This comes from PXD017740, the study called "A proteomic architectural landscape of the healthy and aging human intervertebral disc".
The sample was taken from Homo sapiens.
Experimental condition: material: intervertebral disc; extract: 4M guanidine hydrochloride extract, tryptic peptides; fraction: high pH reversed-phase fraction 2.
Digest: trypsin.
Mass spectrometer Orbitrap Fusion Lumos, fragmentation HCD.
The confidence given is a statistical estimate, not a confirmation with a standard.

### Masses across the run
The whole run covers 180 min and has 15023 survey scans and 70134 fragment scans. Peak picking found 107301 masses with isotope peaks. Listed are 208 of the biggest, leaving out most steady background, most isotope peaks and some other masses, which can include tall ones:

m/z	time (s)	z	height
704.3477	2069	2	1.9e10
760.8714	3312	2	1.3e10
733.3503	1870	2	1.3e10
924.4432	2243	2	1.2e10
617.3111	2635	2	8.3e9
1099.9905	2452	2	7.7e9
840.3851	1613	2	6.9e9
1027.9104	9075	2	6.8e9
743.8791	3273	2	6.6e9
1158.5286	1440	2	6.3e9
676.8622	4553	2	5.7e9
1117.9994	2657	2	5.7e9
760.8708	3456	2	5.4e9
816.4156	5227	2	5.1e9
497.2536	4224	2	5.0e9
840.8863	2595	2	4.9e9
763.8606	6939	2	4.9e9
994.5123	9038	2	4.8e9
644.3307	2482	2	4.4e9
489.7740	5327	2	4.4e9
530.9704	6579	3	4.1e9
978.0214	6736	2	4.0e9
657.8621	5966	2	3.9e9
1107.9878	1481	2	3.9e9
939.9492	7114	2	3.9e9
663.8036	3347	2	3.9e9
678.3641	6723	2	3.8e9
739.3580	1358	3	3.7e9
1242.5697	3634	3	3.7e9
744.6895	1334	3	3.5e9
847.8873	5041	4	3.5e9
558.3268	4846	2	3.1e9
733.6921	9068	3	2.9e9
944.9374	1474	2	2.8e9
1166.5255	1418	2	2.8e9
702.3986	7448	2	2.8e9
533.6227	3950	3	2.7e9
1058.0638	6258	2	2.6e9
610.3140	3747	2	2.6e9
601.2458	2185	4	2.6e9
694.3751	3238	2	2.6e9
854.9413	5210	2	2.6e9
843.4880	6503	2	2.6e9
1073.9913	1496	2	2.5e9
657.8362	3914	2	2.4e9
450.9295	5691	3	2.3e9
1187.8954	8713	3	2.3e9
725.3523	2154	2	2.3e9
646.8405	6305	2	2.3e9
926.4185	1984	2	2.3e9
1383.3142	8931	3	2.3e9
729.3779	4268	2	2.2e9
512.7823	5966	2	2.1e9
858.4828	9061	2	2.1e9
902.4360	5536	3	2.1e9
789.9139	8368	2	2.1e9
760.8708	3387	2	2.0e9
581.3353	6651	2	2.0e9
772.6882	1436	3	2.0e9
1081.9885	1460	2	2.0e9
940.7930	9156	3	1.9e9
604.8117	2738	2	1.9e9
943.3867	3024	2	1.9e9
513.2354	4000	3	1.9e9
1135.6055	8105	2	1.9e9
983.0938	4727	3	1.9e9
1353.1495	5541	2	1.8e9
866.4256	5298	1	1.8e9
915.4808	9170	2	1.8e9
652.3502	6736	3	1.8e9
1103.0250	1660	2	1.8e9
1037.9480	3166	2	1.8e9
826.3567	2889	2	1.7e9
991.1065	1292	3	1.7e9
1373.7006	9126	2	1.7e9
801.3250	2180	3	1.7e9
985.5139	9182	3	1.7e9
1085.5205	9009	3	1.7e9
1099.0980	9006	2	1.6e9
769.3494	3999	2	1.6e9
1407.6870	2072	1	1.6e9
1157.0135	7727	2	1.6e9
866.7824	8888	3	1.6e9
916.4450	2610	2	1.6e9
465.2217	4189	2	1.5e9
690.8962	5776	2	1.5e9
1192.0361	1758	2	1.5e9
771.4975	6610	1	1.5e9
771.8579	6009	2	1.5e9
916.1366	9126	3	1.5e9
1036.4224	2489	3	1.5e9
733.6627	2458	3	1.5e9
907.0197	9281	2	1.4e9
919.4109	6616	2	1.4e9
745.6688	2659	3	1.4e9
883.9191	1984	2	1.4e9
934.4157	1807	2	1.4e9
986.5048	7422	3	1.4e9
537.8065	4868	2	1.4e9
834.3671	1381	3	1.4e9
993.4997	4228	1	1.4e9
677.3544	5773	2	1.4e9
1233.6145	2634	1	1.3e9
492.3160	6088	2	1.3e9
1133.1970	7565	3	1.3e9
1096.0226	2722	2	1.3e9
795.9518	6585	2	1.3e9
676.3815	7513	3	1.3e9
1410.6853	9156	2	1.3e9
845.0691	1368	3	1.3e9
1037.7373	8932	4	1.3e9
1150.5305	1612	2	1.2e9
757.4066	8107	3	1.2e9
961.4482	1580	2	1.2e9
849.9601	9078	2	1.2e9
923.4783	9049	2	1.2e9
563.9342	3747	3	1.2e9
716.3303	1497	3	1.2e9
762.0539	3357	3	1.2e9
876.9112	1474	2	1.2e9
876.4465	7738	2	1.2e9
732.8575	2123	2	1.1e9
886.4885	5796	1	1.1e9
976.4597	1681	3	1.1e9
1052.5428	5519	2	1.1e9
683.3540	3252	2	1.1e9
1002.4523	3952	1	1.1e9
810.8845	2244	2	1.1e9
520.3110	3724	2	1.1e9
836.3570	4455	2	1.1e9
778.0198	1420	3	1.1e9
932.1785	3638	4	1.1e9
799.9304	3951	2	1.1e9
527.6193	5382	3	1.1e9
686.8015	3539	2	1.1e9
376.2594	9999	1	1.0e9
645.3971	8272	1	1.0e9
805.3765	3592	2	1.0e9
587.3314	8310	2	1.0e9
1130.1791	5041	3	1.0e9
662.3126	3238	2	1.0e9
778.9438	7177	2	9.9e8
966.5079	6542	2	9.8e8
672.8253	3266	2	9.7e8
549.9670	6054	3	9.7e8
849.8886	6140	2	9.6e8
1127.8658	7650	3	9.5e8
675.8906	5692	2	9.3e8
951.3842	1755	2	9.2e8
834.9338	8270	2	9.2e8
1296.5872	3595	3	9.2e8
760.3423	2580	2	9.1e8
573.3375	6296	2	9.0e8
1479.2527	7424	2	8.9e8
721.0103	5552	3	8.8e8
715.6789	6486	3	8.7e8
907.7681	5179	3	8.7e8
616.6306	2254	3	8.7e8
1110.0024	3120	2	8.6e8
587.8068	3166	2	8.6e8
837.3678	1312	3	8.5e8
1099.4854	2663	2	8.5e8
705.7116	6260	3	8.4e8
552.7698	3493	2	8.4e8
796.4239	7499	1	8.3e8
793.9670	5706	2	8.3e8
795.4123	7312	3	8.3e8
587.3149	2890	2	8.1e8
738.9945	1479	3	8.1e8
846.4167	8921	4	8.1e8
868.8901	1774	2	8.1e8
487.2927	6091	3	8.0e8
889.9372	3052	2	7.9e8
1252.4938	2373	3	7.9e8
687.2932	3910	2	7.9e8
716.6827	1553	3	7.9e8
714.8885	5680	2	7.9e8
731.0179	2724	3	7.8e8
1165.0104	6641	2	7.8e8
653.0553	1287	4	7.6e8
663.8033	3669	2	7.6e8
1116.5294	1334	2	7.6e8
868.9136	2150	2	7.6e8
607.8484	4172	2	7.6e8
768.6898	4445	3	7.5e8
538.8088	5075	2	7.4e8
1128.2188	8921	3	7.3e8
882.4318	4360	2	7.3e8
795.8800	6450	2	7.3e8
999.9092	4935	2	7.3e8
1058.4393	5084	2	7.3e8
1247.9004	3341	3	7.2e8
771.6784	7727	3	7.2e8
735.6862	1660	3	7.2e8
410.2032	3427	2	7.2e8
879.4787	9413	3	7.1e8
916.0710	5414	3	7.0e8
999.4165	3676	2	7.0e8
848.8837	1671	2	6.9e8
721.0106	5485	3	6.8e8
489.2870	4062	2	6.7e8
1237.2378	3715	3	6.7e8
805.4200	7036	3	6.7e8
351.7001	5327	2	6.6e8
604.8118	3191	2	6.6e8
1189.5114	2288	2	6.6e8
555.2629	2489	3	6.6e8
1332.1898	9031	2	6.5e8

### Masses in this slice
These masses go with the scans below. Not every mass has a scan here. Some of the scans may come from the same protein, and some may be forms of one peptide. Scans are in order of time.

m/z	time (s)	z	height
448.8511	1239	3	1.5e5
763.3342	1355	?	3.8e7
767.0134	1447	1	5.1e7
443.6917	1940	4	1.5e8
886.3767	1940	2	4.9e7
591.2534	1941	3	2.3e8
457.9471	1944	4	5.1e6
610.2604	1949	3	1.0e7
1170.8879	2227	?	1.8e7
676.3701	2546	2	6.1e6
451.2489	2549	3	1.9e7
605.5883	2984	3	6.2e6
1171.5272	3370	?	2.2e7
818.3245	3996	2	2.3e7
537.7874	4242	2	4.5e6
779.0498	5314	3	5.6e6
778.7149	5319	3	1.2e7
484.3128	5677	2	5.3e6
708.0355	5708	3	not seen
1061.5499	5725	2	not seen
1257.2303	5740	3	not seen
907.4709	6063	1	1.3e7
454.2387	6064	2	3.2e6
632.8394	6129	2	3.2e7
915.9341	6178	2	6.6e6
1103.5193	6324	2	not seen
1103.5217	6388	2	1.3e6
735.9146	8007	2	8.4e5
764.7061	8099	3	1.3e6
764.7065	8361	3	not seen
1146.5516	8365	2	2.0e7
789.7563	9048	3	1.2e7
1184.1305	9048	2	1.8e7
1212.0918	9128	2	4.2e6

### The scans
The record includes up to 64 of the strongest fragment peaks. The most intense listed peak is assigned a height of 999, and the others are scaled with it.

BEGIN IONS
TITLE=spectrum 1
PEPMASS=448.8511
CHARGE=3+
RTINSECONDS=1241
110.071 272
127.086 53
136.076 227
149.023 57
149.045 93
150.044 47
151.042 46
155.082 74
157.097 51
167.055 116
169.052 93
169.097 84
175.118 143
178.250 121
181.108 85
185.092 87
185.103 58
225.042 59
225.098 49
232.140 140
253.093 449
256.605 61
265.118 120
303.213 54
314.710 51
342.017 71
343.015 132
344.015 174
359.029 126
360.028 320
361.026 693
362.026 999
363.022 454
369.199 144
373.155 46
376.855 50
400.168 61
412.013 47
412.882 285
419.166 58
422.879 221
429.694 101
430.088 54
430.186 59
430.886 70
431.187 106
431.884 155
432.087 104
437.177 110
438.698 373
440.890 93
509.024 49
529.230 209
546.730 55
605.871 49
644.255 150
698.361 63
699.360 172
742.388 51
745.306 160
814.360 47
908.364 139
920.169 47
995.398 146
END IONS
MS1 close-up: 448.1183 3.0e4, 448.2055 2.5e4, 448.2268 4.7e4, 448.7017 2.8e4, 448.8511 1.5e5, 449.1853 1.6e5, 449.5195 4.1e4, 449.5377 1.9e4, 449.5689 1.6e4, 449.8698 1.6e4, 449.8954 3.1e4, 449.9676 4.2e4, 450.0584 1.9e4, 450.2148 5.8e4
Proposed peptides: {"HDPSYTDC(cam)HGR": 0.99}
Interpreted peaks:
253.093 b2
110.071 imm(H)
136.076 imm(Y)
529.230 y4
745.306 y6
644.255 y5
995.398 y8
369.199 y3
175.118 y1
232.140 y2
908.364 y7
265.118 y4++
437.177 b4
256.605 y4-NH3++
185.103 y3++
419.166 b4-H2O
546.730 y9++
225.098 a2
373.155 y6++

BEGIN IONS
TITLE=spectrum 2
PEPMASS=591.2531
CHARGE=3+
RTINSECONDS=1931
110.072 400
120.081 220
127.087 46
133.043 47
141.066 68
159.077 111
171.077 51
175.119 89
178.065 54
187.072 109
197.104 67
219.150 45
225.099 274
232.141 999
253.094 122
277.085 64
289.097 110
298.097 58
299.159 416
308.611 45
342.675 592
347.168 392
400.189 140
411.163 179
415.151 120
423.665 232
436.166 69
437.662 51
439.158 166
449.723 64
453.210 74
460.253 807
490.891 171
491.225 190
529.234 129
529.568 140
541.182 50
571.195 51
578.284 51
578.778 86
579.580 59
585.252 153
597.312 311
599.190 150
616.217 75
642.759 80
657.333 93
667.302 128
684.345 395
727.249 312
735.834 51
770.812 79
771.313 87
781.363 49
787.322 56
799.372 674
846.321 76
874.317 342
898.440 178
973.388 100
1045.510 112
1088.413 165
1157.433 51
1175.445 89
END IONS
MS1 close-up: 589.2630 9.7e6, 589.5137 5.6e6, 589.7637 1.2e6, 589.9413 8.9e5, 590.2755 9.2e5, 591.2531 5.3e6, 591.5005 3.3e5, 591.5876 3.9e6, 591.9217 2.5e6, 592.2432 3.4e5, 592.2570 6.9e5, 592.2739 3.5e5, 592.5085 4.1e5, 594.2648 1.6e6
Proposed peptides: {"GEDHC(cam)QFVDSHLDGR": 0.99}
Interpreted peaks:
232.141 y2
460.253 y4
799.372 y7
342.675 y6++
299.159 y5++
110.072 imm(H)
684.345 y6
347.168 y3
874.317 b7
727.249 b6
597.312 y5
225.099 SH internal
120.081 imm(F)
491.225 y12+++ 13C
411.163 a4
898.440 y8
490.891 y12+++
439.158 b4
1088.413 b9
585.252 prec-H2O+++
599.190 b5
400.189 y7++
529.568 y13+++ 13C
529.234 y13+++
667.302 y11++
253.094 DH internal
1045.510 y9
159.077 a2
289.097 C(cam)Q internal
187.072 b2
973.388 b8
175.119 y1
1175.445 b10
771.313 b13++ 13C
578.778 y10-NH3++
770.812 b13++
846.321 a7
453.210 DSHL internal
436.166 C(cam)QF internal
197.104 SH-CO internal
449.723 y8++
298.097 HC(cam) internal
571.195 a5
1157.433 b10-H2O
578.284 y10-H2O++
735.834 y12++
437.662 b7++
541.182 DHC(cam)Q internal
781.363 y7-H2O
133.043 imm(C(cam))

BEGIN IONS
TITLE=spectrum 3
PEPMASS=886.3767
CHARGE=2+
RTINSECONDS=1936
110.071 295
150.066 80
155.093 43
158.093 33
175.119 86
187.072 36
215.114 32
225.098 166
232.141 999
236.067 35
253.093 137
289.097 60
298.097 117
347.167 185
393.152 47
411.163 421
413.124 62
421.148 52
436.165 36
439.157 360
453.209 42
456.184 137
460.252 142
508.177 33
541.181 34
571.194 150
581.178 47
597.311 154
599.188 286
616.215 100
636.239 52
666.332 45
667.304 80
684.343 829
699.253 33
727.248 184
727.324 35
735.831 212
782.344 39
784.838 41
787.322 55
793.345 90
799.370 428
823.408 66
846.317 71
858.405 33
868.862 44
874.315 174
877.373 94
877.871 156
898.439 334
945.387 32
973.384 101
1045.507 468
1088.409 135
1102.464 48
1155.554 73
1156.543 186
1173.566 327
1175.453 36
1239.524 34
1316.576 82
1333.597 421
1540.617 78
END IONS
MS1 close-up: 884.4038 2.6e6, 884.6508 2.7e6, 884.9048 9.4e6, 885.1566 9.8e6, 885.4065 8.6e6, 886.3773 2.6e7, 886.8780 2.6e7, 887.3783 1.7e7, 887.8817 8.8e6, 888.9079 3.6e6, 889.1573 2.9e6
Same neutral mass as scan 2, in a different charge state and at about the same time. Shared peaks include that scan's y4, y5, y6, y7, y8, y9, y11++ and y12++.
Proposed peptides: {"GEDHC(cam)QFVDSHLDGR": 0.99}
Interpreted peaks:
232.141 y2
684.343 y6
1045.507 y9
799.370 y7
1333.597 y11
411.163 a4
439.157 b4
898.439 y8
1173.566 y10
110.071 imm(H)
599.188 b5
735.831 y12++
1156.543 y10-NH3
347.167 y3
727.248 b6
874.315 b7
225.098 SH internal
877.871 prec-NH3++
597.311 y5
571.194 a5
460.252 y4
253.093 DH internal
1088.409 b9
298.097 HC(cam) internal
973.384 b8
877.373 prec-H2O++
793.345 y13++
175.119 y1
1316.576 y11-NH3
667.304 y11++
1540.617 b13
1155.554 y10-H2O
846.317 a7
413.124 DHC(cam) internal
289.097 C(cam)Q internal
421.148 b4-H2O
581.178 b5-H2O
666.332 y6-H2O
453.209 DSHL internal
784.838 y13-NH3++
782.344 y7-NH3
436.165 C(cam)QF internal
187.072 b2
1175.453 b10
727.324 y12-NH3++
541.181 DHC(cam)Q internal
158.093 y1-NH3
699.253 a6
215.114 y2-NH3
945.387 a8

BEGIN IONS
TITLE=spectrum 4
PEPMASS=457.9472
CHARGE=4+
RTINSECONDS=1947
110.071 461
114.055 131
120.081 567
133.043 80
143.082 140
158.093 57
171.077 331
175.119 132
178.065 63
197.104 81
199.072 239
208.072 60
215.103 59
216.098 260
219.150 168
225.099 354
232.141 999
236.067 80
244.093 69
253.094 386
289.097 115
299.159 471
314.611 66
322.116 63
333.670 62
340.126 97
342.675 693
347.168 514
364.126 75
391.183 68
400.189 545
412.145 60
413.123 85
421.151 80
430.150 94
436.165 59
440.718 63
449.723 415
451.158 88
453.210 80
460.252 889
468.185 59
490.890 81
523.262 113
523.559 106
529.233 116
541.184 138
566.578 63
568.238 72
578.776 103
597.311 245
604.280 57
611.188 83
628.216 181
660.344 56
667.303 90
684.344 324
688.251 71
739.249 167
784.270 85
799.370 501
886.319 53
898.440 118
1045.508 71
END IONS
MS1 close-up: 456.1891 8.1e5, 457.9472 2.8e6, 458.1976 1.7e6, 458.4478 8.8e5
Compared with scan 3, this peptide measures about 57.02 Da heavier. Shared peaks include that scan's y3, y4, y5, y6, y7, y8, y9 and y11++. Shifted by that mass: scan 3's b2 to 244.093, b6 to 784.270.
Proposed peptides: {"(cam)-GEDHC(cam)QFVDSHLDGR": 0.60, "GEDH(cam)C(cam)QFVDSHLDGR": 0.05}
Interpreted peaks (top candidate):
232.141 y2
460.252 y4
342.675 y6++
120.081 imm(F)
400.189 y7++
347.168 y3
799.370 y7
299.159 y5++
110.071 imm(H)
449.723 y8++
253.094 DH internal
225.099 SH internal
684.344 y6
216.098 a2
597.311 y5
541.184 DHC(cam)Q internal
175.119 y1
898.440 y8
529.233 y13+++
289.097 C(cam)Q internal
523.262 y9++
578.776 y10-NH3++
340.126 DSH internal
667.303 y11++
784.270 b6
413.123 DHC(cam) internal
490.890 y12+++
197.104 SH-CO internal
133.043 imm(C(cam))
453.210 DSHL internal
1045.508 y9
244.093 b2
391.183 y7-H2O++
322.116 DSH-H2O internal
440.718 y8-H2O++
333.670 y6-H2O++
436.165 C(cam)QF internal
215.103 VD internal
158.093 y1-NH3

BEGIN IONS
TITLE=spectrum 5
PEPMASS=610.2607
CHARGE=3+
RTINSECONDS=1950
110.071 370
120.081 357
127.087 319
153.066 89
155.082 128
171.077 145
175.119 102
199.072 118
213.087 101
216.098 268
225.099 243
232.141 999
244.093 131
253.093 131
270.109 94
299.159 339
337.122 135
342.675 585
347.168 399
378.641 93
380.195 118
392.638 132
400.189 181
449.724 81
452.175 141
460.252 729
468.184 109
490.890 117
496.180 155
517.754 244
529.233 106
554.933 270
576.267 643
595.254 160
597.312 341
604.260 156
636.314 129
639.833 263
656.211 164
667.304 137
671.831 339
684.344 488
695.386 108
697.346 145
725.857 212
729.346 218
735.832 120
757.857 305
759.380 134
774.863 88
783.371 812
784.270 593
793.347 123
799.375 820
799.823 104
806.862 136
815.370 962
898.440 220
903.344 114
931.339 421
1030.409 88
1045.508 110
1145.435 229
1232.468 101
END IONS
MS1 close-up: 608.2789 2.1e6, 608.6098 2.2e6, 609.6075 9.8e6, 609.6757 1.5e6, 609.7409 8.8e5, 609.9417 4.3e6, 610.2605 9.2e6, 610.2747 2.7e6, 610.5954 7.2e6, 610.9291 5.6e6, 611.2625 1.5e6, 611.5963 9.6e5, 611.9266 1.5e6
Compared with scan 3, this peptide measures about 57.02 Da heavier. The peaks in common include that scan's y5, y6, y7, y8, y9, y11++, y12++ and y13++. Moved by the same mass: scan 3's b2 to 244.093, b4 to 496.180, b5 to 656.211, b6 to 784.270, b7 to 931.339.
Proposed peptides: {"(cam)-GEDHC(cam)QFVDSHLDGR": 0.60, "GE(cam)DHC(cam)QFVDSHLDGR": 0.10}
Interpreted peaks (top candidate):
232.141 y2
799.375 y7
460.252 y4
784.270 b6
342.675 y6++
684.344 y6
931.339 b7
347.168 y3
110.071 imm(H)
120.081 imm(F)
597.312 y5
299.159 y5++
216.098 a2
225.099 SH internal
1145.435 b9
898.440 y8
400.189 y7++
656.211 b5
604.260 prec-H2O+++
496.180 b4
667.304 y11++
392.638 b6++
244.093 b2
253.093 DH internal
793.347 y13++
735.832 y12++
490.890 y12+++
903.344 a7
1045.508 y9
468.184 a4
529.233 y13+++
175.119 y1
1232.468 b10
1030.409 b8
449.724 y8++

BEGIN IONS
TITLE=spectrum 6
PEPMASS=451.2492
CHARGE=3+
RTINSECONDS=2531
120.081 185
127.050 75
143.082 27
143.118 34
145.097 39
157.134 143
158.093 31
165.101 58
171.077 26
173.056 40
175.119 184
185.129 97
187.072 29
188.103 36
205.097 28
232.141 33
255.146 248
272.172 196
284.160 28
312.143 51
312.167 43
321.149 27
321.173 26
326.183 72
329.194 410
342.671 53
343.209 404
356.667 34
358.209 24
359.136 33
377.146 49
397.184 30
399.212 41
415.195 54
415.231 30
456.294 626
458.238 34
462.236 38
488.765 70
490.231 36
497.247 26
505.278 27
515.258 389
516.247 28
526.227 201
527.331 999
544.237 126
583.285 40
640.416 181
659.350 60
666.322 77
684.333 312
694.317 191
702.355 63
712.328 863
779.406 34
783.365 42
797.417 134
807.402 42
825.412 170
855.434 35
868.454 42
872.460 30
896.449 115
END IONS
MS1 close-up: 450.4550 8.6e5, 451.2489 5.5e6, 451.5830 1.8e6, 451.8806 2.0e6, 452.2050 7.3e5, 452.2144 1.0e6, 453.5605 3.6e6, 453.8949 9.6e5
Proposed peptides: {"EEREPAIALAPR": 0.99}
Interpreted peaks:
527.331 y5
712.328 b6
456.294 y4
343.209 y3
684.333 a6
255.146 y2-NH3
526.227 b4-H2O
272.172 y2
694.317 b6-H2O
175.119 y1
640.416 y6
825.412 b7
157.134 AI-CO internal
797.417 a7
544.237 b4
896.449 b8
185.129 AI internal
326.183 y3-NH3
415.195 b3
312.143 b5-H2O++
868.454 a8
807.402 b7-H2O
356.667 b6++
158.093 y1-NH3
397.184 b3-H2O
321.149 b5++

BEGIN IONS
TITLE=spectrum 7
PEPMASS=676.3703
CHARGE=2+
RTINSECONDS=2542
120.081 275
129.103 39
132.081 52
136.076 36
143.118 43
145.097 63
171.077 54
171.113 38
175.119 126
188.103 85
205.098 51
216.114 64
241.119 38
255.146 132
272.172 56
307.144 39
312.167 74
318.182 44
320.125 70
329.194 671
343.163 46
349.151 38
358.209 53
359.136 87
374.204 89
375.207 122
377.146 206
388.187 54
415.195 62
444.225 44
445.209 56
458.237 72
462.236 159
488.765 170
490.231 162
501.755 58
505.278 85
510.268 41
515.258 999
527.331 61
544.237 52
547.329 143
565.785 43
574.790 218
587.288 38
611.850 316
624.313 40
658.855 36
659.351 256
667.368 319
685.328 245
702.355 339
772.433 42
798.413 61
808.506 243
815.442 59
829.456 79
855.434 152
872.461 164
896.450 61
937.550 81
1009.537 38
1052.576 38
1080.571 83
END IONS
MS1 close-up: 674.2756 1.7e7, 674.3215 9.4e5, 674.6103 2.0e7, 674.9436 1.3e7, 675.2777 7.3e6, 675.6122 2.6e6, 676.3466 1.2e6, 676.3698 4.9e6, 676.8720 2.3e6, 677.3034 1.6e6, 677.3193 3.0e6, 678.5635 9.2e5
Same neutral mass as scan 6, in a different charge state and at about the same time. Shared peaks include scan 6's b3, b4, b8, y1, y2 and y5.
Proposed peptides: {"EEREPAIALAPR": 0.99}
Interpreted peaks:
667.368 prec-H2O++
611.850 y11++
808.506 y8
547.329 y10++
255.146 y2-NH3
175.119 y1
1080.571 b10
937.550 y9
415.195 b3
527.331 y5
896.450 b8
272.172 y2
544.237 b4
1009.537 b9
1052.576 a10

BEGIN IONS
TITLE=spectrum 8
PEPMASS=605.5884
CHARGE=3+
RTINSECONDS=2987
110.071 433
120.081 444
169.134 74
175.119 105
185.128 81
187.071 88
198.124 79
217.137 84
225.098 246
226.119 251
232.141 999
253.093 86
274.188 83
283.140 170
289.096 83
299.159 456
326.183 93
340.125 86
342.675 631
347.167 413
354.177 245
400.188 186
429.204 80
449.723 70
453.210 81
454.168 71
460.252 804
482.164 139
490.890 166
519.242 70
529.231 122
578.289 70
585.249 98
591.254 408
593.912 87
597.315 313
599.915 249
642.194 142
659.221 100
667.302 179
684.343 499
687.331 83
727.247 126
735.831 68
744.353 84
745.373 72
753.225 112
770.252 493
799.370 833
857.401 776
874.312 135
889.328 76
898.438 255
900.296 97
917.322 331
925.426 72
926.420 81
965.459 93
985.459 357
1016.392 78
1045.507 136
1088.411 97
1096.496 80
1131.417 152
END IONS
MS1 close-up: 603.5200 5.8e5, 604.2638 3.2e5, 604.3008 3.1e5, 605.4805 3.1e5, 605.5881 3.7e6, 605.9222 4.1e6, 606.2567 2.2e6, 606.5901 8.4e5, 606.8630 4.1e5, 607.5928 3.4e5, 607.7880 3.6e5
Against scan 3, the neutral mass is about 43.00 Da heavier. Shared peaks include scan 3's y4, y5, y6, y7, y8, y9, y11++ and y12++. Shifted by that mass: scan 3's b4 to 482.164, b5 to 642.194, b6 to 770.252, b7 to 917.322, b8 to 1016.392.
Proposed peptides: {"(carb)-GEDHC(cam)QFVDSHLDGR": 0.60}
Interpreted peaks:
232.141 y2
799.370 y7
460.252 y4
342.675 y6++
684.343 y6
770.252 b6
299.159 y5++
120.081 imm(F)
110.071 imm(H)
347.167 y3
917.322 b7
597.315 y5
898.438 y8
599.915 prec-NH3+++
225.098 SH internal
400.188 y7++
667.302 y11++
490.890 y12+++
1131.417 b9
642.194 b5
482.164 b4
1045.507 y9
529.231 y13+++
753.225 b6-NH3
175.119 y1
900.296 b7-NH3
253.093 DH internal
340.125 DSH internal
289.096 C(cam)Q internal
453.210 DSHL internal
1016.392 b8
889.328 a7
454.168 a4
449.723 y8++
735.831 y12++

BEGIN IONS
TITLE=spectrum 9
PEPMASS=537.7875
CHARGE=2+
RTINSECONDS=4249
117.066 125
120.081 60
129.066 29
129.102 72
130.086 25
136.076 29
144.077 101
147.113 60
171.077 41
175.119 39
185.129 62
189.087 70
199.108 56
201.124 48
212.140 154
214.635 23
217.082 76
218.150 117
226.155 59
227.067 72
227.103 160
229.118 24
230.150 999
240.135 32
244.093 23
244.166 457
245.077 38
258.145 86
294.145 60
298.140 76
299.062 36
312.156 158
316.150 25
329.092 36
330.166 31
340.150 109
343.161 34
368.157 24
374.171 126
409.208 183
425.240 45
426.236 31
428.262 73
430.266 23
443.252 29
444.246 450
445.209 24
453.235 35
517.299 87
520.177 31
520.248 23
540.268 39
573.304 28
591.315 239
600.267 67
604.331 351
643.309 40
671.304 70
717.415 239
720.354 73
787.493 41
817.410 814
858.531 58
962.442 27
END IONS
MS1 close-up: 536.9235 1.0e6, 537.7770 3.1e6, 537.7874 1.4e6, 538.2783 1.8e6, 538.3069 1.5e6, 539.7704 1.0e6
Proposed peptides: {"EDLLSSSVPK": 0.99}
Interpreted peaks:
244.166 y2
604.331 y6
717.415 y7
340.150 b3-H2O
517.299 y5
217.082 a2
129.102 y1-H2O
227.067 b2-H2O
147.113 y1
226.155 y2-H2O
540.268 b5-H2O
245.077 b2
453.235 b4-H2O
330.166 a3
130.086 y1-NH3
430.266 y4

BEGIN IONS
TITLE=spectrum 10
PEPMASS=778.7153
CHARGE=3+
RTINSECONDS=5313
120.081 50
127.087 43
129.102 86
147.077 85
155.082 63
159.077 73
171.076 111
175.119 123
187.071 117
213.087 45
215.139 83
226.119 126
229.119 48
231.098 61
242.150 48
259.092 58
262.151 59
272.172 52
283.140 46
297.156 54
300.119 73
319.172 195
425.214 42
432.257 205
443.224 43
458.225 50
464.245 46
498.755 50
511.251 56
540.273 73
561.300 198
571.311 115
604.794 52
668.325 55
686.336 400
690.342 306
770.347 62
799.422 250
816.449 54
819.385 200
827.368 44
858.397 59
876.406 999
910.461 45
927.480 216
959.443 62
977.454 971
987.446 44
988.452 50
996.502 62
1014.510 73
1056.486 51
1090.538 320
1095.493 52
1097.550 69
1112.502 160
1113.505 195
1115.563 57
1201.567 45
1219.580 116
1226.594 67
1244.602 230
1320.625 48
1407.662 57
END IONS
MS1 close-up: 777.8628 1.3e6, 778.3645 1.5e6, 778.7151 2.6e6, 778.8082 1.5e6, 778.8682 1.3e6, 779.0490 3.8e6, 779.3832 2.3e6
Proposed peptides: {"KAEELDLQSTEITGEEELGSR": 0.99}
Interpreted peaks:
876.406 y8
977.454 y9
686.336 b6
1090.538 y10
690.342 y6
799.422 b7
1244.602 b11
927.480 b8
432.257 y4
819.385 y7
561.300 y5
319.172 y3
175.119 y1
187.071 GE internal
1219.580 y11
571.311 b5
215.139 IT internal
159.077 TG internal
1014.510 b9
1097.550 b10-H2O
1226.594 b11-H2O
959.443 y9-H2O
996.502 b9-H2O
231.098 TE internal
858.397 y8-H2O
262.151 y2
259.092 EE internal
1407.662 y13
1115.563 b10
668.325 b6-H2O
458.225 b4
498.755 b9-H2O++
242.150 LQ internal
1320.625 y12
229.119 LD internal
464.245 b8++
213.087 TE-H2O internal
1201.567 y11-H2O

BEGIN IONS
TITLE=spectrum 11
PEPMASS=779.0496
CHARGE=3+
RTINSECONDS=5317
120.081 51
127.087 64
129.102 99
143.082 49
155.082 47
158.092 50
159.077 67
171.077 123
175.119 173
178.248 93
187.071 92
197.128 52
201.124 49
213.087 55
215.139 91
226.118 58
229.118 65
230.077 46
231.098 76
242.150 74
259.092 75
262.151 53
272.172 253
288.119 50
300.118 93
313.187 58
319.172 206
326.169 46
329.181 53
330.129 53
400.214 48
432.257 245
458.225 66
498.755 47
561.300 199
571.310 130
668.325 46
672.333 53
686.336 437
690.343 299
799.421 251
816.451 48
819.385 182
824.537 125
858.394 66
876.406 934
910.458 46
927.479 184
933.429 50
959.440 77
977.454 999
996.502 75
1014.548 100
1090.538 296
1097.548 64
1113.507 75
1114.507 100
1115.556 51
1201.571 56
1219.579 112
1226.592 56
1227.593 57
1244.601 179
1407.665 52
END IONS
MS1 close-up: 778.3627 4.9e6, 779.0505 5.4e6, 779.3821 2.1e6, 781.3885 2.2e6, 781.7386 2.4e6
Proposed peptides: {"KAEELDLQSTEITGEEELGSR isolated at M+1": 0.99}
Interpreted peaks:
977.454 y9
876.406 y8
686.336 b6
690.343 y6
1090.538 y10
799.421 b7
432.257 y4
319.172 y3
561.300 y5
927.479 b8
819.385 y7
1244.601 b11
175.119 y1
571.310 b5
1219.579 y11
187.071 GE internal
215.139 IT internal
959.440 y9-H2O
231.098 TE internal
259.092 EE internal
996.502 b9-H2O
242.150 LQ internal
159.077 TG internal
858.394 y8-H2O
458.225 b4
229.118 LD internal
1097.548 b10-H2O
1227.593 b11-H2O 13C
1201.571 y11-H2O
1226.592 b11-H2O
213.087 TE-H2O internal
262.151 y2
330.129 AEE internal
672.333 y6-H2O
329.181 b3
197.128 IT-H2O internal
1407.665 y13
1115.556 b10
158.092 y1-NH3
288.119 TGE internal
201.124 LD-CO internal
400.214 b7++
498.755 b9-H2O++
668.325 b6-H2O
910.458 b8-NH3

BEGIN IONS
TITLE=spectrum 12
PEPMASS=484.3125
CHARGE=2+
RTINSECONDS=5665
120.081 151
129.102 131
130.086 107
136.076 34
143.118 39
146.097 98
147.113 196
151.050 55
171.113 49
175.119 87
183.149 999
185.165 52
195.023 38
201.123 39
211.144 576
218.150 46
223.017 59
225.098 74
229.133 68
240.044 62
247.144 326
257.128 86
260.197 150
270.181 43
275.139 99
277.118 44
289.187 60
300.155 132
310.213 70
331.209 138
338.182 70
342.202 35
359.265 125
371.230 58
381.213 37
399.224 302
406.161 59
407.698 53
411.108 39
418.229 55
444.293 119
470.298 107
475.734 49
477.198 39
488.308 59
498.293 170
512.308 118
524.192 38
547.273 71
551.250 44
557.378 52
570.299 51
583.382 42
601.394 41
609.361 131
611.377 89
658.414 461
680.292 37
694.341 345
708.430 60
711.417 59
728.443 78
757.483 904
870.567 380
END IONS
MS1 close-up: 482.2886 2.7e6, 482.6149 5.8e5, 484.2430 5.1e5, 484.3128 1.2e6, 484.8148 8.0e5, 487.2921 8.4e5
Proposed peptides: {"PLVGLEVIK": 0.99}
Interpreted peaks:
183.149 a2
757.483 y7
211.144 b2
658.414 y6
870.567 y8
399.224 VGLE internal
147.113 y1
260.197 y2
300.155 GLE internal
609.361 b6
129.102 y1-H2O
359.265 y3
130.086 y1-NH3
470.298 y4-H2O
310.213 b3
708.430 b7
488.308 y4
171.113 GL internal
270.181 LVG internal
583.382 y5-H2O
601.394 y5
143.118 GL-CO internal
342.202 LEV internal

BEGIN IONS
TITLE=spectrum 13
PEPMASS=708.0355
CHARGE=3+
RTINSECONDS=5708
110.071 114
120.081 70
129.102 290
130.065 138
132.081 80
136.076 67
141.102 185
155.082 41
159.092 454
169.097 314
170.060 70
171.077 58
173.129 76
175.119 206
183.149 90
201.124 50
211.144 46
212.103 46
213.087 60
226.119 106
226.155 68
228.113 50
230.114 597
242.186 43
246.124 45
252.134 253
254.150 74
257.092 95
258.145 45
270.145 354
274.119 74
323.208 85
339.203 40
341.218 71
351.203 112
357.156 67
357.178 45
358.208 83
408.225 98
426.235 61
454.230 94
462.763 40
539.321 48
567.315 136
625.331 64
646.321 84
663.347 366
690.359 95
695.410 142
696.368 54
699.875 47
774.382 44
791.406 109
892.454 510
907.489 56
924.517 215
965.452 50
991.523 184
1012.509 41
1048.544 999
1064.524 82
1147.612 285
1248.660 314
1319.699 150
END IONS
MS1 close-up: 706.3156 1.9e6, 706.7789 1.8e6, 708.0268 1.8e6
Proposed peptides: {"WSTQASSVTHLPIENLKPN": 0.60}
Interpreted peaks:
230.114 y2
159.092 imm(W)
924.517 y8
695.410 PIENLK internal
567.315 PIENL internal
110.071 imm(H)
454.230 PIEN internal
358.208 y3
274.119 b2
357.156 b3-H2O
213.087 y2-NH3
907.489 y8-NH3
696.368 y6-H2O
212.103 y2-H2O
246.124 a2
357.178 IEN internal
462.763 y8++

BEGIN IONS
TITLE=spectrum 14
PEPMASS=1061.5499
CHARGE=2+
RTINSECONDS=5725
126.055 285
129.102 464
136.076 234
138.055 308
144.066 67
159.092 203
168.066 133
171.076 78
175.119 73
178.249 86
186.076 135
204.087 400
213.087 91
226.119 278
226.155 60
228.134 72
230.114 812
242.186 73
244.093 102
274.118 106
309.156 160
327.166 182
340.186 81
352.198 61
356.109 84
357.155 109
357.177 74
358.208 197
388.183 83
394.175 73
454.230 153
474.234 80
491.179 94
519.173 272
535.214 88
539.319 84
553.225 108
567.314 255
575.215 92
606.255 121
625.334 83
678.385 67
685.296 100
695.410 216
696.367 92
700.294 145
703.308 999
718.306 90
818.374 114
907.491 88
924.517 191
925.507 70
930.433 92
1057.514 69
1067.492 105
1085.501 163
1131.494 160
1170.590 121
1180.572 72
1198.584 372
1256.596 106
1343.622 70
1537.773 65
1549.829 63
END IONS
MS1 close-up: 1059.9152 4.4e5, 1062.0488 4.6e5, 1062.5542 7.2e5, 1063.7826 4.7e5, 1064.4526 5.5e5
Proposed peptides: {"WSTQASSVTHLPIENLKPN": 0.90}
Interpreted peaks:
230.114 y2
1198.584 b11
567.314 PIENL internal
695.410 PIENLK internal
159.092 imm(W)
358.208 y3
924.517 y8
1085.501 b10
454.230 PIEN internal
1170.590 a11
357.155 b3-H2O
274.118 b2
1067.492 b10-H2O
930.433 b9-H2O
696.367 y6-H2O
213.087 y2-NH3
907.491 y8-NH3
388.183 STQA internal
340.186 PIE internal
357.177 IEN internal
1180.572 b11-H2O
1537.773 b14
352.198 THL internal

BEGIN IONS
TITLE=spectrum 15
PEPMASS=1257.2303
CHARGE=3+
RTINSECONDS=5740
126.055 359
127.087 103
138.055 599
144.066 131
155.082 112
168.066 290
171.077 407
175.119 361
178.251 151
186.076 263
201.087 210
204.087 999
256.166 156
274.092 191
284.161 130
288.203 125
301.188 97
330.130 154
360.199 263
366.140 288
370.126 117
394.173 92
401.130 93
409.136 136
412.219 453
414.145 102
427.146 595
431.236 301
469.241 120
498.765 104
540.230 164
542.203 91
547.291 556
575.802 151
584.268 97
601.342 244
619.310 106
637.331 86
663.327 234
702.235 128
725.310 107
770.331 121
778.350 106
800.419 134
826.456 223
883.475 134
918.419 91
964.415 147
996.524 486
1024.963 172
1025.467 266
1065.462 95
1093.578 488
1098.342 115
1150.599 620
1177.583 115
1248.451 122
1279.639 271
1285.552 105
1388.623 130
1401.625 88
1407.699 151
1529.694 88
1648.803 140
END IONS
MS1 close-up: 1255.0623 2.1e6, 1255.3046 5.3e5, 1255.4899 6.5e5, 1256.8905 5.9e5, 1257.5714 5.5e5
Proposed peptides: {"AEELDLQSTEITGEEELGSREDSPM(ox)SPSDTQDQK isolated at M+2": 0.50, "AEELDLQSTEITGEEELGSREDSP(ox)MSPSDTQDQK isolated at M+2": 0.05}
Interpreted peaks (top candidate):
201.087 b2
540.230 b5-H2O
330.130 b3
619.310 y5
918.419 y8

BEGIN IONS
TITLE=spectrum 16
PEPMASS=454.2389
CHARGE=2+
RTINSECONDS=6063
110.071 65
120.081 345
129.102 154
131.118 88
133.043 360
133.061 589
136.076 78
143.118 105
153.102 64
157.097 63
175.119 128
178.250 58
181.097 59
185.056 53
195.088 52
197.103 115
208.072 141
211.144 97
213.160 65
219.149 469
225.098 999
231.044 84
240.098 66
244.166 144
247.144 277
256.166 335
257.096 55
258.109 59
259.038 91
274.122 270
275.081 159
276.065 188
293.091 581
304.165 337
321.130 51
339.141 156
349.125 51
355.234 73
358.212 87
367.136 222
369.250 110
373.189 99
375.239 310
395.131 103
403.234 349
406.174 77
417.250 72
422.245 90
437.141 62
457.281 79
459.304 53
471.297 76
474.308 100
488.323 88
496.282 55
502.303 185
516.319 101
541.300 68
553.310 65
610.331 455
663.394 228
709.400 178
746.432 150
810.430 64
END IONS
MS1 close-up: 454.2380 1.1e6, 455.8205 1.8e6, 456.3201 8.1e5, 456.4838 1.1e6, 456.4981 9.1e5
Proposed peptides: {"FVGVVLC(cam)N": 0.99}
Interpreted peaks:
133.061 y1
293.091 y2
219.149 a2
133.043 imm(C(cam))
403.234 b4
120.081 imm(F)
304.165 b3
256.166 VGV internal
375.239 a4
247.144 b2
276.065 y2-NH3
502.303 b5
275.081 y2-H2O
369.250 GVVL internal
474.308 a5
373.189 VLC(cam) internal
406.174 y3
355.234 VGVV internal

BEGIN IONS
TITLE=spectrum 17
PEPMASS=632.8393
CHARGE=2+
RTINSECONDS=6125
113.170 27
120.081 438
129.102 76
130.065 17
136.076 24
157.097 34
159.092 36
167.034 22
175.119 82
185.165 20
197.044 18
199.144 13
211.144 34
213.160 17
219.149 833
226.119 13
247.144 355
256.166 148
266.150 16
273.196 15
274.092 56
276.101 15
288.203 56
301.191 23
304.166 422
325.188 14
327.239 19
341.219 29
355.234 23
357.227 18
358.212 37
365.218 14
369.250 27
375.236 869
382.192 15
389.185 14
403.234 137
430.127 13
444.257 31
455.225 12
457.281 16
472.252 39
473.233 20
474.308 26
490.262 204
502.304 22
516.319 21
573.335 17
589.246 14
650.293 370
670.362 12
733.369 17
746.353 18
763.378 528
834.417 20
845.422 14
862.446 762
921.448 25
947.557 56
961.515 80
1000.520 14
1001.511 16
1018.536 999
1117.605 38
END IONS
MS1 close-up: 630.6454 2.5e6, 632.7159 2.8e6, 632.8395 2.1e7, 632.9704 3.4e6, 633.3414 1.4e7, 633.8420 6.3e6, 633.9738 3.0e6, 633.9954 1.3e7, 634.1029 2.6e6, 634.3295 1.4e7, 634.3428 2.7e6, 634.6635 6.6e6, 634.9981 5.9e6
Relative to scan 16, the neutral mass is about 357.20 Da heavier. Recurring here: scan 16's b2, b3, b4 and b5. Shifted by that mass: that scan's y1 to 490.262 (y4 here), y2 to 650.293 (y5 here), y3 to 763.378 (y6 here).
Proposed peptides: {"FVGVVLC(cam)N(deam)SLR": 0.99}
Interpreted peaks:
1018.536 y9
375.236 y3
219.149 a2
862.446 y7
763.378 y6
120.081 imm(F)
304.166 b3
650.293 y5
247.144 b2
490.262 y4
256.166 VGV internal
403.234 b4
175.119 y1
961.515 y8
129.102 VG-CO internal
288.203 y2
472.252 y4-H2O
1117.605 y10
358.212 y3-NH3
157.097 VG internal
369.250 GVVL internal
474.308 a5
355.234 VGVV internal
502.304 b5
185.165 VL-CO internal
473.233 y4-NH3
746.353 y6-NH3
357.227 y3-H2O
213.160 VL internal
1001.511 y9-NH3
382.192 y6++
1000.520 y9-H2O
845.422 y7-NH3
199.144 VV internal

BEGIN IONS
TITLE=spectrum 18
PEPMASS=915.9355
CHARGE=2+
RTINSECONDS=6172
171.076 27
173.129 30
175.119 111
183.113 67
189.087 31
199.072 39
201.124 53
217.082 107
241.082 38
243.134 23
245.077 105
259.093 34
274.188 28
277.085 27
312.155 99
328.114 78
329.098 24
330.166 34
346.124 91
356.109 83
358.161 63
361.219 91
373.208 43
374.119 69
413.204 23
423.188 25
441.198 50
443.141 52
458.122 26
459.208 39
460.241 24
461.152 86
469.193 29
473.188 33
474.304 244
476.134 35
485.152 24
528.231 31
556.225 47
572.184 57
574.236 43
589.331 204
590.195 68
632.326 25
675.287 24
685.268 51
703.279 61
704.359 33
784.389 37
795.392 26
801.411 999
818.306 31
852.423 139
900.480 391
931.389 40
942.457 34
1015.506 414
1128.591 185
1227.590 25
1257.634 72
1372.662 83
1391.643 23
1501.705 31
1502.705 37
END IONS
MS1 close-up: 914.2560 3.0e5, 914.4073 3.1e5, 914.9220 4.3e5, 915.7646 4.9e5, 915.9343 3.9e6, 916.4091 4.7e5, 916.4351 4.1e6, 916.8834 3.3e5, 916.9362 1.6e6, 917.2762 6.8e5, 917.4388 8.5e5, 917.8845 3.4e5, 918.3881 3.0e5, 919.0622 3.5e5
Proposed peptides: {"ISEEDELDVPDDISVR": 0.99}
Interpreted peaks:
801.411 y7
1015.506 y9
900.480 y8
474.304 y4
589.331 y5
1128.591 y10
175.119 y1
217.082 SE internal
245.077 ED internal
312.155 b3-H2O
346.124 SEE internal
361.219 y3
461.152 SEED internal
356.109 EED-H2O internal
1372.662 y12
328.114 PDD internal
1257.634 y11
374.119 EED internal
183.113 b2-H2O
358.161 DEL internal
703.279 b6
201.124 b2
685.268 b6-H2O
441.198 b4-H2O
556.225 b5-H2O
574.236 b5
931.389 b8
199.072 SE-H2O internal
459.208 b4
241.082 EE-H2O internal
1502.705 y13 13C
784.389 y7-NH3
259.093 EE internal
330.166 b3
473.188 DELD internal
704.359 y6
189.087 SE-CO internal
1501.705 y13
528.231 PDDIS internal
173.129 a2
274.188 y2
675.287 a6
243.134 EL internal

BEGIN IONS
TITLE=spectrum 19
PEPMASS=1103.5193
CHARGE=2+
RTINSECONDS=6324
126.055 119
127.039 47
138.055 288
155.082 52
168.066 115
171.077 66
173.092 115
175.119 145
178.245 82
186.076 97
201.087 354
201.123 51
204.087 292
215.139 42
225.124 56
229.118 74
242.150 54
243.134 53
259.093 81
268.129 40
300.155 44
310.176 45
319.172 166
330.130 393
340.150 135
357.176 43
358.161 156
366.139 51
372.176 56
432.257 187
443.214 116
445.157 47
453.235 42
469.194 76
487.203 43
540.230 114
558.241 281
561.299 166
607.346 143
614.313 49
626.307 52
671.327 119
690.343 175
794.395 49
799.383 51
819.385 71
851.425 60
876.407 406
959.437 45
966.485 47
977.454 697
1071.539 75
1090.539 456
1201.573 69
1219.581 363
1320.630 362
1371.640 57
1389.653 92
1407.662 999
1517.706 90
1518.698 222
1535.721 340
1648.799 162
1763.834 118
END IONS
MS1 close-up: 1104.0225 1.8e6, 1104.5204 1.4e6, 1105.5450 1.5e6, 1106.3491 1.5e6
Against scan 10, the neutral mass is about 128.10 Da lighter. Shared peaks include that scan's y6, y7, y8, y9, y10, y11, y12 and y13. Shifted by that mass: scan 10's b4 to 330.130 (b3 here), b5 to 443.214 (b4 here), b6 to 558.241 (b5 here), b7 to 671.327 (b6 here), b8 to 799.383 (b7 here).
Proposed peptides: {"AEELDLQSTEITGEEELGSR": 0.99}
Interpreted peaks:
1407.662 y13
977.454 y9
1090.539 y10
876.407 y8
330.130 b3
1219.581 y11
1320.630 y12
201.087 b2
1535.721 y14
558.241 b5
1518.698 y14-NH3
432.257 y4
690.343 y6
319.172 y3
561.299 y5
1648.799 y15
358.161 ELD internal
175.119 y1
340.150 ELD-H2O internal
671.327 b6
1763.834 y16
443.214 b4
173.092 a2
540.230 b5-H2O
1389.653 y13-H2O
1517.706 y14-H2O
259.093 EE internal
229.118 LD internal
819.385 y7
1201.573 y11-H2O
372.176 EEL internal
225.124 EL-H2O internal
242.150 LQ internal
243.134 EL internal
201.123 LD-CO internal
799.383 b7
445.157 GEEE internal
959.437 y9-H2O
300.155 ELG internal
357.176 DLQ internal
487.203 EELD internal
215.139 IT internal

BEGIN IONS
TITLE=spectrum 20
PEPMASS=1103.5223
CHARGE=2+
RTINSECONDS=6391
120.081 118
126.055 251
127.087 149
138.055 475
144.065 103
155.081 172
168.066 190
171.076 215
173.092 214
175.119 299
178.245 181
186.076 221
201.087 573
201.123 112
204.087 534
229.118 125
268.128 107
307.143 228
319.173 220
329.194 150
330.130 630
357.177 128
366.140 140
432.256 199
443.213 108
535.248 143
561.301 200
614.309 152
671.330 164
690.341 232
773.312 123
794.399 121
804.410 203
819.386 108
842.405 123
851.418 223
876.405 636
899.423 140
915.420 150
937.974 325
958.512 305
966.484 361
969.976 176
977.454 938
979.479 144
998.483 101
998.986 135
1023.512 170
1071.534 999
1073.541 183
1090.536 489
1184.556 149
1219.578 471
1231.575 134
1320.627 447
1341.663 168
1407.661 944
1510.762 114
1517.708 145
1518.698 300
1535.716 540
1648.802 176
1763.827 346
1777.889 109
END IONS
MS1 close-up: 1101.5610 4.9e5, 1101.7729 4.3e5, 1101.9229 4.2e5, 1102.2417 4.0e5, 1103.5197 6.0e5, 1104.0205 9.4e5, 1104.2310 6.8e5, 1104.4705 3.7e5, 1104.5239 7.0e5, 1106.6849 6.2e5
The same precursor as scan 19. The peaks in common include that scan's y9, y10, y11, y12, y13, y14, y15 and y16.
Proposed peptides: {"AEELDLQSTEITGEEELGSR": 0.99}
Interpreted peaks:
1407.661 y13
977.454 y9
876.405 y8
330.130 b3
201.087 b2
1535.716 y14
1090.536 y10
1219.578 y11
1320.627 y12
1763.827 y16
1518.698 y14-NH3
175.119 y1
690.341 y6
319.173 y3
173.092 a2
561.301 y5
432.256 y4
1648.802 y15
671.330 b6
1517.708 y14-H2O
357.177 DLQ internal
229.118 LD internal
201.123 LD-CO internal
819.386 y7
443.213 b4

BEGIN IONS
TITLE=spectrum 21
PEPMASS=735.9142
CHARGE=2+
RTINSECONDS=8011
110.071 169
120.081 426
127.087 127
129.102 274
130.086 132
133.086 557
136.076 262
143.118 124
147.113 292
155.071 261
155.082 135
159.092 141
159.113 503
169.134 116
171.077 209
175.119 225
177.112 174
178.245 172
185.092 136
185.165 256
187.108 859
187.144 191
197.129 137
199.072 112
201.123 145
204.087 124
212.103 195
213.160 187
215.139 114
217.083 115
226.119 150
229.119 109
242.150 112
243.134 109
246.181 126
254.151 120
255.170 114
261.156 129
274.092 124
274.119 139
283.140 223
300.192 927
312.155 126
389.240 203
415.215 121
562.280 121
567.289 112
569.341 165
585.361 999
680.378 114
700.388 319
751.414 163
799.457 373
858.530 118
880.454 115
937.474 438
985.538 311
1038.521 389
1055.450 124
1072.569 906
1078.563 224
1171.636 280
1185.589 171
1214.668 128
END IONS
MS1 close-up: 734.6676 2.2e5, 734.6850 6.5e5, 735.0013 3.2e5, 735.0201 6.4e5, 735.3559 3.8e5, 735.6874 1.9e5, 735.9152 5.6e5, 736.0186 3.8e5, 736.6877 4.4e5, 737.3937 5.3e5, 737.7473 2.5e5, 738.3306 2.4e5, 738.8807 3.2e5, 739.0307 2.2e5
Proposed peptides: {"SVLVSWVDPVLEK": 0.99}
Interpreted peaks:
585.361 y5
300.192 b3
1072.569 y9
187.108 b2
159.113 a2
799.457 y7
700.388 y6
985.538 y8
147.113 y1
1171.636 y10
129.102 y1-H2O
185.165 VL-CO internal
389.240 y3
213.160 VL internal
159.092 imm(W)
274.119 SW internal
197.129 PV internal
130.086 y1-NH3
312.155 VDP internal
169.134 PV-CO internal
215.139 LE-CO internal
243.134 LE internal

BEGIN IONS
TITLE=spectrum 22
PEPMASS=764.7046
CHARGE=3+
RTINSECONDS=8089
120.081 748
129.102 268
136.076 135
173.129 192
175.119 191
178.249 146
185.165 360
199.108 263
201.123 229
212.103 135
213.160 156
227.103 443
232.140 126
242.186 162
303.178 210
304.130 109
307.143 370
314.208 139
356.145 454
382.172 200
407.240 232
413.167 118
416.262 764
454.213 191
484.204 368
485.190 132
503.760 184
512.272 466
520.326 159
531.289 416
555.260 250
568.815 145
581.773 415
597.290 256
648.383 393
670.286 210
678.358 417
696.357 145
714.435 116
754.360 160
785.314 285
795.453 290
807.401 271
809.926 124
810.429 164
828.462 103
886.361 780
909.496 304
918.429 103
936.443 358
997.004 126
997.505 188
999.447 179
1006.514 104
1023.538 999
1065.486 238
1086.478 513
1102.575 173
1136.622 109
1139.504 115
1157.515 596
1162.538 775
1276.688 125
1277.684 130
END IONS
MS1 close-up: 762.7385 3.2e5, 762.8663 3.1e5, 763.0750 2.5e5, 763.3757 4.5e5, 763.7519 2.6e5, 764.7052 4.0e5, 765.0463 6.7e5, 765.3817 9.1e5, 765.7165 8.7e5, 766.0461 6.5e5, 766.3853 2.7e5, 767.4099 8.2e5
Proposed peptides: {"VIPEEGAISSFPEEEFDLAGR": 0.99}
Interpreted peaks:
1162.538 y10
416.262 y4
120.081 imm(F)
356.145 PEE internal
678.358 y6
531.289 y5
581.773 y10++
484.204 PEEGA internal
185.165 a2
936.443 y8
807.401 y7
597.290 PEEGAI internal
1065.486 y9
303.178 y3
175.119 y1
213.160 b2
696.357 b7
485.190 PEEE internal
232.140 y2
413.167 PEEG internal
918.429 y8-H2O

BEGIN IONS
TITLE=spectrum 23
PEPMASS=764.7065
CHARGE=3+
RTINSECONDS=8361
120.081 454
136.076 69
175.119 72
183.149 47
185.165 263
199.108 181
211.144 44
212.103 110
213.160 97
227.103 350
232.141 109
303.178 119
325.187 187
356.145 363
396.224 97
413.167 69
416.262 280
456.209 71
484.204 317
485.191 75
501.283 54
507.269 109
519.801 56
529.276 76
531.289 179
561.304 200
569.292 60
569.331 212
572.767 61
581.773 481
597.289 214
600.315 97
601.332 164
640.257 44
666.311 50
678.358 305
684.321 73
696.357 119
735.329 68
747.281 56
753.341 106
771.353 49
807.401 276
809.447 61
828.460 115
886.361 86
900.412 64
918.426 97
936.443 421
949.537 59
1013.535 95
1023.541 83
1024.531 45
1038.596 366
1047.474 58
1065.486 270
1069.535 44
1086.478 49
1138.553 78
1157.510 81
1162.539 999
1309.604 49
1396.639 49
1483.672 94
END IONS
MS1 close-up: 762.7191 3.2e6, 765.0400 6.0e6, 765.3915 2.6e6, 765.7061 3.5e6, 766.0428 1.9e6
The same precursor as scan 22, but 5 min later. The peaks in common include scan 22's y4, y5, y6, y7, y8, y9, y10 and y10++.
Proposed peptides: {"VIPEEGAISSFPEEEFDLAGR": 0.99}
Interpreted peaks:
1162.539 y10
581.773 y10++
120.081 imm(F)
936.443 y8
356.145 PEE internal
227.103 PE internal
484.204 PEEGA internal
678.358 y6
416.262 y4
807.401 y7
1065.486 y9
185.165 a2
597.289 PEEGAI internal
199.108 PE-CO internal
531.289 y5
303.178 y3
696.357 b7
232.141 y2
213.160 b2
918.426 y8-H2O
1483.672 y13
485.191 PEEE internal
175.119 y1
413.167 PEEG internal
572.767 y10-H2O++
809.447 b8
1047.474 y9-H2O
747.281 PEEEFD internal
1309.604 y11
1396.639 y12
183.149 IP-CO internal
211.144 IP internal

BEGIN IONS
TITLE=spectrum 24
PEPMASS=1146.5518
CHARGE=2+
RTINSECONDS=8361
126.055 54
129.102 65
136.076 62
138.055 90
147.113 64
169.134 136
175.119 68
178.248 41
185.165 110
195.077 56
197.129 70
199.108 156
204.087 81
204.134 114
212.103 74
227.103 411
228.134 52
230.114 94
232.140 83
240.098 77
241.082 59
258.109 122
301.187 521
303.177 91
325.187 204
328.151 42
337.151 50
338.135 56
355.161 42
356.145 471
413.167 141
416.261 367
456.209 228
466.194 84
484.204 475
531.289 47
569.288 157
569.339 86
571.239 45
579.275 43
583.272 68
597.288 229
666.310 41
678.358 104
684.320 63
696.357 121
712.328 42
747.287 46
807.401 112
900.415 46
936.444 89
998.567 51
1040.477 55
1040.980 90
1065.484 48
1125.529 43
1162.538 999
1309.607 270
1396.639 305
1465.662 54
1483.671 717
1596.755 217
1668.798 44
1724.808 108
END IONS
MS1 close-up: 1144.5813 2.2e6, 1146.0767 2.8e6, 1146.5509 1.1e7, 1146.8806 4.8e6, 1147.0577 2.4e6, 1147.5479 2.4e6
Same neutral mass as scan 22, at another charge, but 5 min later. The peaks in common include that scan's y3, y4, y5, y6, y7, y8, y9 and y10.
Proposed peptides: {"VIPEEGAISSFPEEEFDLAGR": 0.99}
Interpreted peaks:
1162.538 y10
1483.671 y13
484.204 PEEGA internal
356.145 PEE internal
227.103 PE internal
416.261 y4
1396.639 y12
1309.607 y11
597.288 PEEGAI internal
1596.755 y14
199.108 PE-CO internal
413.167 PEEG internal
258.109 EGA internal
696.357 b7
807.401 y7
185.165 a2
1724.808 y16
678.358 y6
303.177 y3
1040.980 y19++ 13C
936.444 y8
232.140 y2
240.098 EGA-H2O internal
175.119 y1
338.135 PEE-H2O internal
1040.477 y19++
1465.662 y13-H2O
1065.484 y9
531.289 y5
747.287 PEEEFD internal

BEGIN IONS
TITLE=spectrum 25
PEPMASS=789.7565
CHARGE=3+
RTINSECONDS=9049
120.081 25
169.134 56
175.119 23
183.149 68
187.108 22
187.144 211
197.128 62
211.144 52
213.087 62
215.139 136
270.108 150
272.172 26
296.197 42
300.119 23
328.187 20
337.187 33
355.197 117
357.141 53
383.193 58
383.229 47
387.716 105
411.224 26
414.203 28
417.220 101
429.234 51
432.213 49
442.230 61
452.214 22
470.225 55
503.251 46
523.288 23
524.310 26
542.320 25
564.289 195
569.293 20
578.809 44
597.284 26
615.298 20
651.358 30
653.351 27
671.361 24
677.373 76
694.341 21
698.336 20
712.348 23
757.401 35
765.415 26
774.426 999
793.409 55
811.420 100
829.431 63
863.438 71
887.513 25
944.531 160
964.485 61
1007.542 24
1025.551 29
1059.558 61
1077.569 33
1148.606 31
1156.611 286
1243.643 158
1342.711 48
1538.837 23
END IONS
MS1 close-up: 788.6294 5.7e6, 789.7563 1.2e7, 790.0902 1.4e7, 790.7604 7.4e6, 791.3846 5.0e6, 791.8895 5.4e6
Proposed peptides: {"TIVDLEGTPVVSPDGLPLFGQGR": 0.99}
Interpreted peaks:
774.426 y7
1156.611 y11
187.144 a2
564.289 y5
944.531 y9
1243.643 y12
270.108 PDG internal
215.139 b2
355.197 GTPV internal
387.716 y7++
417.220 y4
811.420 b8-H2O
677.373 y6
183.149 LP-CO internal
829.431 b8
197.128 b2-H2O
213.087 PD internal
1059.558 y10
383.193 PDGL internal
357.141 SPDG internal
211.144 LP internal
429.234 b4
1342.711 y13
383.229 PVVS internal
578.809 y11++
296.197 b3-H2O
757.401 y7-NH3
1025.551 b10
653.351 b6-H2O
524.310 b5-H2O
411.224 b4-H2O
120.081 imm(F)
887.513 y8
542.320 b5
1007.542 b10-H2O
671.361 b6
300.119 SPD internal
175.119 y1
1538.837 y15
187.108 VS internal
328.187 IVD internal

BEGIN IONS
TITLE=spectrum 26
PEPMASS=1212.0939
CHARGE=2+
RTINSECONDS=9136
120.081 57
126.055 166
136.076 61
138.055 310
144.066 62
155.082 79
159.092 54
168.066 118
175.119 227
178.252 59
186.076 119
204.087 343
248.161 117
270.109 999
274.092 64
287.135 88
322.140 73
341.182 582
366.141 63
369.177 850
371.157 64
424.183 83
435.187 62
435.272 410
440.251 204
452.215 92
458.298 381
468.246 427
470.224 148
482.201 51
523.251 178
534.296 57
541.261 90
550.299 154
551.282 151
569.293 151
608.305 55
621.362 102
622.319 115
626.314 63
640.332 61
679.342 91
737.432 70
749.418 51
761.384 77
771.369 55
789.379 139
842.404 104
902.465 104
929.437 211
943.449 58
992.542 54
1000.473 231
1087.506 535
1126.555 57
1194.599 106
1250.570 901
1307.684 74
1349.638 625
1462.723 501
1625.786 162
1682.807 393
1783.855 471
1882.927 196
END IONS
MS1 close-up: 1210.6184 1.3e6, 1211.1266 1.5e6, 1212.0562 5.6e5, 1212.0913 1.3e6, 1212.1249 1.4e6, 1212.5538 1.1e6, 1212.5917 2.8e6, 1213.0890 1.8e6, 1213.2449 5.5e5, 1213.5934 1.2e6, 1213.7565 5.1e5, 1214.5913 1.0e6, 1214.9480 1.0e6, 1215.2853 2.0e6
Proposed peptides: {"ATPGDVVTGYLVYSASYEDFIR": 0.99}
Interpreted peaks:
270.109 PGD internal
1250.570 y10
369.177 PGDV internal
1349.638 y11
1087.506 y9
1462.723 y12
1783.855 y15
468.246 PGDVV internal
435.272 y3
1682.807 y14
1000.473 y8
175.119 y1
929.437 y7
1882.927 y16
523.251 b6-H2O
1625.786 y13
550.299 y4
569.293 PGDVVT internal
622.319 b7-H2O
842.404 y6
679.342 y5
541.261 b6
424.183 b5-H2O
155.082 b2-H2O
322.140 TGY internal
371.157 TPGD internal
640.332 b7
136.076 imm(Y)
943.449 b10-H2O
120.081 imm(F)

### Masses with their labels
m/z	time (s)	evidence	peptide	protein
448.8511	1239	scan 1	HDPSYTDC(cam)HGR	FNDC1
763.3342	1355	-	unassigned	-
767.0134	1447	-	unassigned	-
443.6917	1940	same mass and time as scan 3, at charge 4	GEDHC(cam)QFVDSHLDGR	FNDC1
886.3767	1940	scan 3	GEDHC(cam)QFVDSHLDGR	FNDC1
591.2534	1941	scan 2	GEDHC(cam)QFVDSHLDGR	FNDC1
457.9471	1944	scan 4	(cam)-GEDHC(cam)QFVDSHLDGR (uncertain)	FNDC1, if the peptide is right
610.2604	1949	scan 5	(cam)-GEDHC(cam)QFVDSHLDGR (uncertain)	FNDC1, if the peptide is right
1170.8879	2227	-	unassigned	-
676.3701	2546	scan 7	EEREPAIALAPR	FNDC1
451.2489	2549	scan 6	EEREPAIALAPR	FNDC1
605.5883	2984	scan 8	(carb)-GEDHC(cam)QFVDSHLDGR (uncertain)	FNDC1, if the peptide is right
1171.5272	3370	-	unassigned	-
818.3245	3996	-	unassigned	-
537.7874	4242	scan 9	EDLLSSSVPK	FNDC1
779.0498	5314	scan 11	KAEELDLQSTEITGEEELGSR isolated at M+1	FNDC1
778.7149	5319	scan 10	KAEELDLQSTEITGEEELGSR	FNDC1
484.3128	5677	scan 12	PLVGLEVIK	FNDC1
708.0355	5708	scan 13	WSTQASSVTHLPIENLKPN (uncertain)	FNDC1, if the peptide is right
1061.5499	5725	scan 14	WSTQASSVTHLPIENLKPN	FNDC1
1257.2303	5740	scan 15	AEELDLQSTEITGEEELGSREDSPM(ox)SPSDTQDQK isolated at M+2 (uncertain)	FNDC1, if the peptide is right
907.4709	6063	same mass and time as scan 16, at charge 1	FVGVVLC(cam)N	FNDC1
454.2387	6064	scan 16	FVGVVLC(cam)N	FNDC1
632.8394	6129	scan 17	FVGVVLC(cam)N(deam)SLR	FNDC1
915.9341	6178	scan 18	ISEEDELDVPDDISVR	FNDC1
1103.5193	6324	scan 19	AEELDLQSTEITGEEELGSR	FNDC1
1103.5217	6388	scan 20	AEELDLQSTEITGEEELGSR	FNDC1
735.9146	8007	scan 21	SVLVSWVDPVLEK	FNDC1
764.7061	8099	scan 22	VIPEEGAISSFPEEEFDLAGR	FNDC1
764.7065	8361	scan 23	VIPEEGAISSFPEEEFDLAGR	FNDC1
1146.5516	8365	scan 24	VIPEEGAISSFPEEEFDLAGR	FNDC1
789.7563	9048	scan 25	TIVDLEGTPVVSPDGLPLFGQGR	FNDC1
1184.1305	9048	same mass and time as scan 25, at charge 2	TIVDLEGTPVVSPDGLPLFGQGR	FNDC1
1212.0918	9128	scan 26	ATPGDVVTGYLVYSASYEDFIR	FNDC1

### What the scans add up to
- Scans 1, 2, 3, 6, 7, 9, 10, 11, 12, 14, 16, 17, 18, 19, 20, 21, 22, 23, 24, 25 and 26: 15 peptides of Fibronectin type III domain-containing protein 1 (FNDC1, Q4ZHG4). These scans cover residues 254-269, 275-287, 529-549, 1193-1202, 1222-1233, 1391-1413, 1433-1441, 1587-1607, 1681-1702, 1705-1723, 1774-1784, 1795-1805 and 1828-1842 of its 1894 residues. Scans 4, 5, 8, 13 and 15 may belong here too.